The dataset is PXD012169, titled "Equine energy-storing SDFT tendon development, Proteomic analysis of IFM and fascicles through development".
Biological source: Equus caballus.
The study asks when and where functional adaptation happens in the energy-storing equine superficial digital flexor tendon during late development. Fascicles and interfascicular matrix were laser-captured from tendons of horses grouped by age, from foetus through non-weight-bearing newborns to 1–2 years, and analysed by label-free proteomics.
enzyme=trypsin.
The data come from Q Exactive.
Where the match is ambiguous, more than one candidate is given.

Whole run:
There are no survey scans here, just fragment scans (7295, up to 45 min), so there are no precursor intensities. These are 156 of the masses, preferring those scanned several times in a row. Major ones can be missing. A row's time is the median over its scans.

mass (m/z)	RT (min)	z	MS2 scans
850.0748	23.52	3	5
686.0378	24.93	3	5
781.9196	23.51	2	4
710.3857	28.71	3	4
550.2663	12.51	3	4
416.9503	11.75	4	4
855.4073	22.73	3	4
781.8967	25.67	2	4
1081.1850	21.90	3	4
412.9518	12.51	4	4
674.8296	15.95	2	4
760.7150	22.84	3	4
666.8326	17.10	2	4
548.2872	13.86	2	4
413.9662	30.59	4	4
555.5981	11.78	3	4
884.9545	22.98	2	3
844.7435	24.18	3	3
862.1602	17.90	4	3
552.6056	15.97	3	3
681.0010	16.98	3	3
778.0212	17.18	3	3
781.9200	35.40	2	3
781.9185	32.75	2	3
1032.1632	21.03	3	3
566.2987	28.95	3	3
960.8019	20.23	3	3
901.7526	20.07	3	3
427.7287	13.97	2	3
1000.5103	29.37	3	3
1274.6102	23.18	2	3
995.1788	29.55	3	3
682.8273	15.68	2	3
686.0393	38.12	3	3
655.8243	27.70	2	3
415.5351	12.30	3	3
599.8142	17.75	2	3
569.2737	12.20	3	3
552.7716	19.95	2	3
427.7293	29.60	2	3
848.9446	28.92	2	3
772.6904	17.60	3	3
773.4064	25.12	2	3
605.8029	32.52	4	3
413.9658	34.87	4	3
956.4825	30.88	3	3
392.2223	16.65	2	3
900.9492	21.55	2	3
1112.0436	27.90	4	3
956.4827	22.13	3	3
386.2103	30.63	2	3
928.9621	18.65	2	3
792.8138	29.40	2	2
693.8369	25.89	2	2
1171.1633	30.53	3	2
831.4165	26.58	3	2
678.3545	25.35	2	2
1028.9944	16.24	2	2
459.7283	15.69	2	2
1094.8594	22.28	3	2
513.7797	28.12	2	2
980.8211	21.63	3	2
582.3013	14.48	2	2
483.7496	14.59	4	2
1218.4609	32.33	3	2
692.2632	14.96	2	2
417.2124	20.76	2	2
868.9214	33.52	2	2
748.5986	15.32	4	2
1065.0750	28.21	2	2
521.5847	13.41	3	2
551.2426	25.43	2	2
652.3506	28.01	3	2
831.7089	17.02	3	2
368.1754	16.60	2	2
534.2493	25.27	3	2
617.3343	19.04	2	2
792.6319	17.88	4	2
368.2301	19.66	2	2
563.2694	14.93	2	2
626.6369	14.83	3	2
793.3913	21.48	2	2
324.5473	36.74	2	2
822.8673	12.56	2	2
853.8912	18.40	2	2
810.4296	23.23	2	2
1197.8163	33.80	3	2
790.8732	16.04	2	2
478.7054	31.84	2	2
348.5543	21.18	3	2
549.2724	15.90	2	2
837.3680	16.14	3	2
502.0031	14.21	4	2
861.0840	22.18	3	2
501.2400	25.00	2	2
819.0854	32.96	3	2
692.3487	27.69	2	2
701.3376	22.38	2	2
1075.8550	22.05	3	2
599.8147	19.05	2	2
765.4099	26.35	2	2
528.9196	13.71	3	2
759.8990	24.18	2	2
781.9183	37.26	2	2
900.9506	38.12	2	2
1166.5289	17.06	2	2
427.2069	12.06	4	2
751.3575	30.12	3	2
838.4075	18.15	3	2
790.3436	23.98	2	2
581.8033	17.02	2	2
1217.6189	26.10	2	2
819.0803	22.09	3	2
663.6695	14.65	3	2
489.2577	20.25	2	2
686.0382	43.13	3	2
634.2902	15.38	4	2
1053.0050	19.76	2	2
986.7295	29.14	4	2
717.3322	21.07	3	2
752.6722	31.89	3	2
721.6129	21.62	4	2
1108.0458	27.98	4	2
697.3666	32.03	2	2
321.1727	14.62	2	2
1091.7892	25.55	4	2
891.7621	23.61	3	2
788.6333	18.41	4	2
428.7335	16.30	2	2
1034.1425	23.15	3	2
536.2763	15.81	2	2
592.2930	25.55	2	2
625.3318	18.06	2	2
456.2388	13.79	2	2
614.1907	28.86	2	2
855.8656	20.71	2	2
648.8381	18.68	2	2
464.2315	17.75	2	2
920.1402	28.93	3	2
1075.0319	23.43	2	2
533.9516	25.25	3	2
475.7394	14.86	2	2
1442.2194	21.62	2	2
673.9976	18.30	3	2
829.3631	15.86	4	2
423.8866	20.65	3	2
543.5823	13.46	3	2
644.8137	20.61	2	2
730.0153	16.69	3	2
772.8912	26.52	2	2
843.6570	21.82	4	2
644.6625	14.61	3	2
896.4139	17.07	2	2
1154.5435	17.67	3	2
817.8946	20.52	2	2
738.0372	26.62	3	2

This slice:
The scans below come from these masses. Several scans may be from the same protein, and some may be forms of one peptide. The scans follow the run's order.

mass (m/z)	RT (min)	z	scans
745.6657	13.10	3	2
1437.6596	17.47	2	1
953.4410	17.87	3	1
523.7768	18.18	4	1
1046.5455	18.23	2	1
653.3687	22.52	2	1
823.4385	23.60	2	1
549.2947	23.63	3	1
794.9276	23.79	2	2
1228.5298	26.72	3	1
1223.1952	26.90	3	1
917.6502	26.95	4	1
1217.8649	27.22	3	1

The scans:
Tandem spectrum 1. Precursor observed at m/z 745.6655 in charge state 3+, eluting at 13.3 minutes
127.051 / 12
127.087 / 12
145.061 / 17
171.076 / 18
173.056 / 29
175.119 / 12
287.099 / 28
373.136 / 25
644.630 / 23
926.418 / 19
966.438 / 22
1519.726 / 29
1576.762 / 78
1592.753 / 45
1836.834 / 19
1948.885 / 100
Best match: DGNP[+15.9949]GSDGPP[+15.9949]GRDGQP[+15.9949]GHKGER
Confidence in the match: 20%
Competing matches: DGNPGSDGP[+15.9949]P[+15.9949]GRDGQP[+15.9949]GHKGER 15%
Source protein: Collagen type I alpha 2 chain (COL1A2, F6RTI8), if the peptide is right
Fragment annotation under the best match:
a2	145.061
internal P[+15.9949]G	171.076
b2	173.056
y1	175.119
b3	287.099
internal P[+15.9949]GSD	373.136
y19-NH3 2+	966.438
y14	1519.726
y15	1576.762
y19	1948.885

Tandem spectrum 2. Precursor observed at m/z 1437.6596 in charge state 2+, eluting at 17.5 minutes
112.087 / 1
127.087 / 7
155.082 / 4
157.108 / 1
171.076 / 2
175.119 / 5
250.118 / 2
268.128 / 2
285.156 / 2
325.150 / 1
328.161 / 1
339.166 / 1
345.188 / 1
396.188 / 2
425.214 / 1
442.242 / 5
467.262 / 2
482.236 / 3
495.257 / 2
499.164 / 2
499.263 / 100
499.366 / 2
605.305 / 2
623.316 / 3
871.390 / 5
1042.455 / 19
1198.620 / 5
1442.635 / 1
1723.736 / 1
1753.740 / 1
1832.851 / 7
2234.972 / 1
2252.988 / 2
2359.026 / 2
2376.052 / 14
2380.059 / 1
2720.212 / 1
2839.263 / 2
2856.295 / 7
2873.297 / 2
Best match: GPP[+15.9949]GAVGAP[+15.9949]GVNGAP[+15.9949]GEAGRDGNP[+15.9949]GSDGPP[+15.9949]GR
Confidence in the match: 40%
Source protein: Collagen type I alpha 2 chain (COL1A2, F6RTI8), if the peptide is right
Fragment annotation:
immonium R-NH3	112.087
a2	127.087
b2	155.082
y1-H2O	157.108
internal P[+15.9949]G	171.076
y1	175.119
b3-H2O	250.118
b3	268.128
internal GAVG	285.156
b4	325.150
y3-NH3	328.161
internal PP[+15.9949]GA	339.166
y3	345.188
b5	396.188
y4-NH3	425.214
y4	442.242
a6	467.262
y5-NH3	482.236
b6	495.257
y5	499.263
b8-H2O	605.305
b8	623.316
y9	871.390
y11	1042.455
y18-NH3	1723.736
b21	1832.851
y24-NH3	2234.972
b27-NH3	2359.026
b27	2376.052
y26	2380.059
y30	2720.212

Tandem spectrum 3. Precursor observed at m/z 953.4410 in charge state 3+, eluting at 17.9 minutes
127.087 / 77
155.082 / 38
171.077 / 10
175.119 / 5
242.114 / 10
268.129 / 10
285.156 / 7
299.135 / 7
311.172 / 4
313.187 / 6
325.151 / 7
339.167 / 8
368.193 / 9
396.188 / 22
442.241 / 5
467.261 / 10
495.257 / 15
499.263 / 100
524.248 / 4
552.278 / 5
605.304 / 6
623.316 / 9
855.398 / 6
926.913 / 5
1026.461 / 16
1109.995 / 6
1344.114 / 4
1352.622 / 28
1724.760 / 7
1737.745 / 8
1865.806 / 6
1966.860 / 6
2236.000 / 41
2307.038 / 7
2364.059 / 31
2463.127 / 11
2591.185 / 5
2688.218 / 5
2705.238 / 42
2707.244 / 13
Best match: GPP[+15.9949]GAVGAP[+15.9949]GVNGAP[+15.9949]GEAGRDGNPGSDGPP[+15.9949]GR
Confidence in the match: 35%
Source protein: Collagen type I alpha 2 chain (COL1A2, F6RTI8), if the peptide is right
Fragment annotation:
a2	127.087
b2	155.082
internal P[+15.9949]G	171.077
y1	175.119
internal P[+15.9949]GA	242.114
b3	268.129
internal GAVG	285.156
y6-NH3 2+	299.135
b4	325.151
internal PP[+15.9949]GA	339.167
a5	368.193
b5	396.188
y4	442.241
a6	467.261
b6	495.257
y5	499.263
b7	552.278
b8-H2O	605.304
b8	623.316
y9	855.398
y20 2+	926.913
y11	1026.461
y24-NH3 2+	1109.995
y30-NH3 2+	1344.114
y30 2+	1352.622
y18	1724.760
y21	1966.860
y24	2236.000
y25	2307.038
y26	2364.059
y27	2463.127
y29	2591.185

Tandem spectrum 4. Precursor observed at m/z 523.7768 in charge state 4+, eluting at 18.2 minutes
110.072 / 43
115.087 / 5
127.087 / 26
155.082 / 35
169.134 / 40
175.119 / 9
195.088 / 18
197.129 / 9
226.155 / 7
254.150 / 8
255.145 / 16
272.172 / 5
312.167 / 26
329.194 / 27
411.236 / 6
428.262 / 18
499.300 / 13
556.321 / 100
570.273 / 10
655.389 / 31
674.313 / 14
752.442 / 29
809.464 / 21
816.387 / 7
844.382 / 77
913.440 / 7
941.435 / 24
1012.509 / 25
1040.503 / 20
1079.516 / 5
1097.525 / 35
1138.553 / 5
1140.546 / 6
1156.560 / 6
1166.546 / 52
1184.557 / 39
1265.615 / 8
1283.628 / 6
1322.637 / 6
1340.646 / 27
Best match: HGHRGEP[+15.9949]GPVGSVGPVGAVGPR
Confidence in the match: 75%
Source protein: Collagen type I alpha 2 chain (COL1A2, F6RTI8), if the peptide is right
Fragment annotation:
immonium H	110.072
internal GP-CO	127.087
internal GP	155.082
internal PV-CO	169.134
y1	175.119
b2	195.088
internal PV	197.129
internal GPV	254.150
y2-NH3	255.145
y2	272.172
y3-NH3	312.167
y3	329.194
y4-NH3	411.236
y4	428.262
y5	499.300
y6	556.321
y7	655.389
b6	674.313
y8	752.442
y9	809.464
a8	816.387
b8	844.382
a9	913.440
b9	941.435
a10	1012.509
b10	1040.503
b11-H2O	1079.516
b11	1097.525
a12	1156.560
b12-H2O	1166.546
b12	1184.557
b13-H2O	1265.615
b13	1283.628
b14-H2O	1322.637
b14	1340.646

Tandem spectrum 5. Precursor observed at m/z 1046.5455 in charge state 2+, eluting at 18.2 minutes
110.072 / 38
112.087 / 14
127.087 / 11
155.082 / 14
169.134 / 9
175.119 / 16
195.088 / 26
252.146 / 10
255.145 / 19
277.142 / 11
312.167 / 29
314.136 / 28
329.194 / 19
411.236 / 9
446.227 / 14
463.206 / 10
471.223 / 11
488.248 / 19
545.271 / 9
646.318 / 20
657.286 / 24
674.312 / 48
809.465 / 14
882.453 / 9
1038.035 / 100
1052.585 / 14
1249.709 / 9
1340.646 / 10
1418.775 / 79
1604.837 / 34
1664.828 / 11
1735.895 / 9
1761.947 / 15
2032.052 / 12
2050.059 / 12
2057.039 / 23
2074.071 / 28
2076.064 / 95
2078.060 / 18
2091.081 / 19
Best match: HGHRGEP[+15.9949]GPVGSVGPVGAVGPR
Confidence in the match: 35%
Source protein: Collagen type I alpha 2 chain (COL1A2, F6RTI8), if the peptide is right
Fragment annotation:
immonium H	110.072
immonium R-NH3	112.087
internal GP-CO	127.087
internal GP	155.082
y1	175.119
b2	195.088
y2-NH3	255.145
y3-NH3	312.167
b3-H2O	314.136
y3	329.194
y4-NH3	411.236
b4-NH3	471.223
b4	488.248
b5	545.271
a6	646.318
b6-NH3	657.286
b6	674.312
y9	809.465
b19 2+	882.453
precursor-NH3 2+	1038.035
y12	1052.585
b14	1340.646
y16	1418.775
y18	1604.837
b18	1664.828

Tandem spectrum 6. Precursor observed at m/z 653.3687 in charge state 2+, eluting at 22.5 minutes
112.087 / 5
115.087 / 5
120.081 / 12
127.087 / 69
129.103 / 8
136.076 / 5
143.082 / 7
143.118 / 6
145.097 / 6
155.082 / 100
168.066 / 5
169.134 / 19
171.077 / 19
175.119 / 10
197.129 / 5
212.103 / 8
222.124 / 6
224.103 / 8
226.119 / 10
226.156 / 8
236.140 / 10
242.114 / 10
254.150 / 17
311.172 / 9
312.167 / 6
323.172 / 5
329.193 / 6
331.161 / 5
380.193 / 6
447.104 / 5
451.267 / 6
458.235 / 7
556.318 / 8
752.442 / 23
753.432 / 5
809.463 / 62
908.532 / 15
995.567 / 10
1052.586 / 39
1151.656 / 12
Best match: GPVGSVGPVGAVGPR
Confidence in the match: 99%
Source protein: Collagen type I alpha 2 chain (COL1A2, F6RTI8)
Fragment annotation:
immonium R-NH3	112.087
a2	127.087
b2	155.082
internal PV-CO	169.134
y1	175.119
internal PV	197.129
a3	226.156
b3-H2O	236.140
b3	254.150
b4	311.172
y3-NH3	312.167
y3	329.193
b5-H2O	380.193
y6	556.318
y8	752.442
y9	809.463
y10	908.532
y11	995.567
y12	1052.586
y13	1151.656

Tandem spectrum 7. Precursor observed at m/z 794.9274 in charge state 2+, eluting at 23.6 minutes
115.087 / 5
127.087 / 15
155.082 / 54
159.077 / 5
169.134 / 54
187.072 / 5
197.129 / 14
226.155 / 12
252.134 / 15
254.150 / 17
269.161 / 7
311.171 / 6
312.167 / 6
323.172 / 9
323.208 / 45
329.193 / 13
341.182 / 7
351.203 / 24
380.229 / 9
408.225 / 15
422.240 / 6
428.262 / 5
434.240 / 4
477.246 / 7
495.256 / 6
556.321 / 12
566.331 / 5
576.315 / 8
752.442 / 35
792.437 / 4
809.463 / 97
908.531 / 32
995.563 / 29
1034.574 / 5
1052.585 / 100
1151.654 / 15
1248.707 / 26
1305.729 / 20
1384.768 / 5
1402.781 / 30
Compared with scan 6, the neutral mass is about 283.12 Da heavier. Shared peaks include scan 6's y3, y6, y8, y9, y10, y11, y12 and y13.
Best match: GEPGPVGSVGPVGAVGPR
Confidence in the match: 99%
Source protein: Collagen type I alpha 2 chain (COL1A2, F6RTI8)
Fragment annotation:
internal PG-CO	127.087
internal PG	155.082
a2	159.077
internal PV-CO	169.134
b2	187.072
internal PV	197.129
internal PGP	252.134
internal GPV	254.150
internal GPVG	311.171
y3-NH3	312.167
y3	329.193
internal PVGS	341.182
internal PGPV	351.203
internal PGPVG	408.225
y4	428.262
internal PGPVGS	495.256
y6	556.321
y8	752.442
y9-NH3	792.437
y9	809.463
y10	908.531
y11	995.563
y12-H2O	1034.574
y12	1052.585
y13	1151.654
y14	1248.707
y15	1305.729
y16-H2O	1384.768
y16	1402.781

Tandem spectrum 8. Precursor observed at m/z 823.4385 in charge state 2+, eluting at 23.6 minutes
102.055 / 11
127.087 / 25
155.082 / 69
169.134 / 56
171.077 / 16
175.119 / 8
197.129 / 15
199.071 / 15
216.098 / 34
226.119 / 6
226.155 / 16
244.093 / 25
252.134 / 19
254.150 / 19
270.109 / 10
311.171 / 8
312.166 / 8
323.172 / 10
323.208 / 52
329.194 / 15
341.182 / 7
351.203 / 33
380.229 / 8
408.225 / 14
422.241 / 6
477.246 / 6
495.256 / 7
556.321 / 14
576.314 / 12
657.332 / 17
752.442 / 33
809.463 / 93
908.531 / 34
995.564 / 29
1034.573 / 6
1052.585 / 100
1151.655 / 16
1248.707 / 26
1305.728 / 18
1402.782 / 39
Against scan 7, the neutral mass is about 57.02 Da heavier. Recurring here: that scan's y9, y10, y11, y12, y13, y14, y15 and y16. Shifted by that mass: scan 7's b2 to 244.093.
Best match: [+57.0215]-GEPGPVGSVGPVGAVGPR
Confidence in the match: 70%
Source protein: Collagen type I alpha 2 chain (COL1A2, F6RTI8), if the peptide is right
Fragment annotation:
immonium E	102.055
internal PG-CO	127.087
internal PG	155.082
internal PV-CO	169.134
y1	175.119
internal PV	197.129
a2	216.098
b2	244.093
internal PGP	252.134
internal GPV	254.150
internal GPVG	311.171
y3-NH3	312.166
y3	329.194
internal PVGS	341.182
internal PGPV	351.203
internal PGPVG	408.225
internal PGPVGS	495.256
y6	556.321
y8	752.442
y9	809.463
y10	908.531
y11	995.564
y12-H2O	1034.573
y12	1052.585
y13	1151.655
y14	1248.707
y15	1305.728
y16	1402.782

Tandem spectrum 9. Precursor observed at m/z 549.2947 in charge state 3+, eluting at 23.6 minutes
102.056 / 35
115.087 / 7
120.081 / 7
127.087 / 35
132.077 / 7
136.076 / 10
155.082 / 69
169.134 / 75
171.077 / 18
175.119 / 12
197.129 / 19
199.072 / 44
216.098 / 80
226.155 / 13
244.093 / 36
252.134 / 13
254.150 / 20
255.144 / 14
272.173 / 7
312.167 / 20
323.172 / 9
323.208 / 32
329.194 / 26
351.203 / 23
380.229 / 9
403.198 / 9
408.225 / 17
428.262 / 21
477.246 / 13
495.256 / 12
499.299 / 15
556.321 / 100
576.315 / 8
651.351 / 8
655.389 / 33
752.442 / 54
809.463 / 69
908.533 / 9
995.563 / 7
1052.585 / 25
Compared with scan 7, this peptide measures about 57.02 Da heavier. Recurring here: scan 7's y3, y4, y6, y8, y9, y10, y11 and y12. Moved by the same mass: scan 7's b2 to 244.093.
Best match: [+57.0215]-GEPGPVGSVGPVGAVGPR
Confidence in the match: 75%
Source protein: Collagen type I alpha 2 chain (COL1A2, F6RTI8), if the peptide is right
Fragment annotation:
immonium E	102.056
internal PG-CO	127.087
internal PG	155.082
internal PV-CO	169.134
y1	175.119
internal PV	197.129
a2	216.098
b2	244.093
internal PGP	252.134
internal GPV	254.150
y2-NH3	255.144
y2	272.173
y3-NH3	312.167
y3	329.194
internal PGPV	351.203
internal PGPVG	408.225
y4	428.262
internal PGPVGS	495.256
y5	499.299
y6	556.321
y7	655.389
y8	752.442
y9	809.463
y10	908.533
y11	995.563
y12	1052.585

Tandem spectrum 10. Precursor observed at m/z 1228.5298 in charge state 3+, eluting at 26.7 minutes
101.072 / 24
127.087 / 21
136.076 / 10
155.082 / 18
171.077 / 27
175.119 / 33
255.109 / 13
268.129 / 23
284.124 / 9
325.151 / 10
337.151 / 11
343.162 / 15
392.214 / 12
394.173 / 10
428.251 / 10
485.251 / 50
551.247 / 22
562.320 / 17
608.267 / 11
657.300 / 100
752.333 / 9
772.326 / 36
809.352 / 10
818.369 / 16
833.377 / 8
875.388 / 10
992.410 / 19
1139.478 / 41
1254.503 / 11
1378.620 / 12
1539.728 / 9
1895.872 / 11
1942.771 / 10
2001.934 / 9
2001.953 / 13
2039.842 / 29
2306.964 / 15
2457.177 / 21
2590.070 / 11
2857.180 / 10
Best match: GSQGSQGPAGPP[+15.9949]GP[+15.9949]P[+15.9949]GP[+15.9949]PGPP[+15.9949]GPSGGGYDFGYDGDFYR
Confidence in the match: 10%
Competing matches: GSQGSQGPAGP[+15.9949]PGP[+15.9949]P[+15.9949]GPP[+15.9949]GPP[+15.9949]GPSGGGYDFGYDGDFYR 10%; GSQGSQGPAGP[+15.9949]P[+15.9949]GPP[+15.9949]GP[+15.9949]PGPP[+15.9949]GPSGGGYDFGYDGDFYR 5%; GSQGSQGPAGP[+15.9949]PGPP[+15.9949]GP[+15.9949]P[+15.9949]GPP[+15.9949]GPSGGGYDFGYDGDFYR 5%
Source protein: Collagen type I alpha 2 chain (COL1A2, F6RTI8), if the peptide is right
Fragment annotation under the best match:
immonium Q	101.072
internal GP-CO	127.087
immonium Y	136.076
internal GP	155.082
internal P[+15.9949]G	171.077
y1	175.119
b3-H2O	255.109
internal GPP[+15.9949]	268.129
internal P[+15.9949]GP[+15.9949]	284.124
internal GPP[+15.9949]G	325.151
y3	485.251
internal PP[+15.9949]GP[+15.9949]P[+15.9949]G	551.247
y5	657.300
b9-H2O	752.333
y6	772.326
b10-H2O	809.352
y8	992.410
y9	1139.478
y10	1254.503
y18	1942.771
y19	2039.842
y22	2306.964
y25	2590.070
y28	2857.180

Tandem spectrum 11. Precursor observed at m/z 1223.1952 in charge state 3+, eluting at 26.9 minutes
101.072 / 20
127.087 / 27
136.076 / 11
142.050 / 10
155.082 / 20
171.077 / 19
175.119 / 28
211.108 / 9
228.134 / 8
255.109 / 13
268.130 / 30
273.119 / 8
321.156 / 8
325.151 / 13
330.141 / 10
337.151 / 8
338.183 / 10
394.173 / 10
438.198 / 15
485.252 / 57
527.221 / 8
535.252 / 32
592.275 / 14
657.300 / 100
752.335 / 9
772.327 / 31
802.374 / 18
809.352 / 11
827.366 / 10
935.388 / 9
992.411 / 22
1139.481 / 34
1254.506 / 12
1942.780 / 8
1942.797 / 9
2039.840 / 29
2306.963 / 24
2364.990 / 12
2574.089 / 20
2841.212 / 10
Best match: GSQGSQGPAGPP[+15.9949]GPP[+15.9949]GP[+15.9949]PGPP[+15.9949]GPSGGGYDFGYDGDFYR
Confidence in the match: 10%
Competing matches: GSQGSQGPAGPP[+15.9949]GP[+15.9949]PGPP[+15.9949]GPP[+15.9949]GPSGGGYDFGYDGDFYR 10%; GSQGSQGPAGPP[+15.9949]GPPGP[+15.9949]P[+15.9949]GPP[+15.9949]GPSGGGYDFGYDGDFYR 5%; GSQGSQGPAGPP[+15.9949]GP[+15.9949]P[+15.9949]GPPGPP[+15.9949]GPSGGGYDFGYDGDFYR 5%
Source protein: Collagen type I alpha 2 chain (COL1A2, F6RTI8), if the peptide is right
Fragment annotation under the best match:
immonium Q	101.072
internal GP-CO	127.087
immonium Y	136.076
internal GP	155.082
internal P[+15.9949]G	171.077
y1	175.119
internal PP[+15.9949]	211.108
b3-H2O	255.109
internal GPP[+15.9949]	268.130
b3	273.119
y2-NH3	321.156
internal GPP[+15.9949]G	325.151
b4	330.141
y2	338.183
internal P[+15.9949]GPP[+15.9949]G	438.198
y3	485.252
b6-H2O	527.221
internal PP[+15.9949]GPP[+15.9949]G	535.252
y5	657.300
b9-H2O	752.335
y6	772.327
b10-H2O	809.352
b10	827.366
y7	935.388
y8	992.411
y9	1139.481
y10	1254.506
y18	1942.780
y19	2039.840
y22	2306.963
y25	2574.089
y28	2841.212

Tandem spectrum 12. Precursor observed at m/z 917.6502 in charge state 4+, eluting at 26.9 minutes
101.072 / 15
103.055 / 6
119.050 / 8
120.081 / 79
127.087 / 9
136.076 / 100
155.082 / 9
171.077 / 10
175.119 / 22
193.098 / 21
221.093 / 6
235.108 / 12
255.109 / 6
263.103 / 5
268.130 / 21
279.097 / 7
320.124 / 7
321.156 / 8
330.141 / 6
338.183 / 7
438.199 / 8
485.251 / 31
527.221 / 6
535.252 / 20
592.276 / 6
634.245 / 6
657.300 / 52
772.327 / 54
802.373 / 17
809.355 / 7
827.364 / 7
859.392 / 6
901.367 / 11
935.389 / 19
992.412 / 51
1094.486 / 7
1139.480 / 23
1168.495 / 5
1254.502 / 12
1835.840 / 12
Best match: GSQGSQGPAGPP[+15.9949]GP[+15.9949]PGP[+15.9949]PGPP[+15.9949]GPSGGGYDFGYDGDFYR
Confidence in the match: 5%
Competing matches: GSQGSQGPAGP[+15.9949]PGP[+15.9949]P[+15.9949]GPPGPP[+15.9949]GPSGGGYDFGYDGDFYR 5%; GSQGSQGPAGP[+15.9949]PGP[+15.9949]PGPP[+15.9949]GPP[+15.9949]GPSGGGYDFGYDGDFYR 5%; GSQGSQGPAGP[+15.9949]PGPP[+15.9949]GP[+15.9949]PGPP[+15.9949]GPSGGGYDFGYDGDFYR 5%
Source protein: Collagen type I alpha 2 chain (COL1A2, F6RTI8), if the peptide is right
Fragment annotation under the best match:
immonium Q	101.072
immonium F	120.081
internal GP-CO	127.087
immonium Y	136.076
internal GP	155.082
internal P[+15.9949]G	171.077
y1	175.119
internal GY-CO	193.098
internal GY	221.093
internal DF-CO	235.108
b3-H2O	255.109
internal DF	263.103
internal GPP[+15.9949]	268.130
internal YD	279.097
internal DFG	320.124
y2-NH3	321.156
b4	330.141
y2	338.183
internal P[+15.9949]GP[+15.9949]PG	438.199
y3	485.251
b6-H2O	527.221
internal PP[+15.9949]GP[+15.9949]PG	535.252
y5	657.300
y6	772.327
b10-H2O	809.355
b10	827.364
y7	935.389
y8	992.412
b13	1094.486
y9	1139.480
y10	1254.502

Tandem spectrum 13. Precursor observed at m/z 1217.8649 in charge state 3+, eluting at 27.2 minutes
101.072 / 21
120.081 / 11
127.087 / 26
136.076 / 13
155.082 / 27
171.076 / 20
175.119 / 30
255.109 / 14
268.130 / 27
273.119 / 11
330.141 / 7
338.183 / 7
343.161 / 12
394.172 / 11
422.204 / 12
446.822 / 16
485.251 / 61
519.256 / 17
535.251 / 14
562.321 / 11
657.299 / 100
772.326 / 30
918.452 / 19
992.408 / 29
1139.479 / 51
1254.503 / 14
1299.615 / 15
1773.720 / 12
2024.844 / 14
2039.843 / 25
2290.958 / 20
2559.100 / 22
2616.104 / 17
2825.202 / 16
Best match: no peptide assigned

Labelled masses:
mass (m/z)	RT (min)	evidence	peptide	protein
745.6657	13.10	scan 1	DGNP[+15.9949]GSDGPP[+15.9949]GRDGQP[+15.9949]GHKGER (only a guess)	COL1A2, if the peptide is right
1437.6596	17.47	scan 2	GPP[+15.9949]GAVGAP[+15.9949]GVNGAP[+15.9949]GEAGRDGNP[+15.9949]GSDGPP[+15.9949]GR (only a guess)	COL1A2, if the peptide is right
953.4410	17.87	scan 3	GPP[+15.9949]GAVGAP[+15.9949]GVNGAP[+15.9949]GEAGRDGNPGSDGPP[+15.9949]GR (only a guess)	COL1A2, if the peptide is right
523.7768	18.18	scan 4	HGHRGEP[+15.9949]GPVGSVGPVGAVGPR (uncertain)	COL1A2, if the peptide is right
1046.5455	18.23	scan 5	HGHRGEP[+15.9949]GPVGSVGPVGAVGPR (only a guess)	COL1A2, if the peptide is right
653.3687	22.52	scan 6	GPVGSVGPVGAVGPR	COL1A2
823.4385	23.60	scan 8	[+57.0215]-GEPGPVGSVGPVGAVGPR (uncertain)	COL1A2, if the peptide is right
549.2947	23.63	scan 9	[+57.0215]-GEPGPVGSVGPVGAVGPR (uncertain)	COL1A2, if the peptide is right
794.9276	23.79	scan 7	GEPGPVGSVGPVGAVGPR	COL1A2
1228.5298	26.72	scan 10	GSQGSQGPAGPP[+15.9949]GP[+15.9949]P[+15.9949]GP[+15.9949]PGPP[+15.9949]GPSGGGYDFGYDGDFYR (only a guess)	COL1A2, if the peptide is right
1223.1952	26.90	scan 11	GSQGSQGPAGPP[+15.9949]GPP[+15.9949]GP[+15.9949]PGPP[+15.9949]GPSGGGYDFGYDGDFYR (only a guess)	COL1A2, if the peptide is right
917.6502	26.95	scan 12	GSQGSQGPAGPP[+15.9949]GP[+15.9949]PGP[+15.9949]PGPP[+15.9949]GPSGGGYDFGYDGDFYR (only a guess)	COL1A2, if the peptide is right
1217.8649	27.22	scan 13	unassigned	-

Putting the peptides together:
- Scans 6 and 7: 2 peptides of Collagen type I alpha 2 chain (COL1A2, F6RTI8). These scans cover residues 977-994 of its 1364 residues. Scans 1, 2, 3, 4, 5, 8, 9, 10, 11 and 12 may belong here too.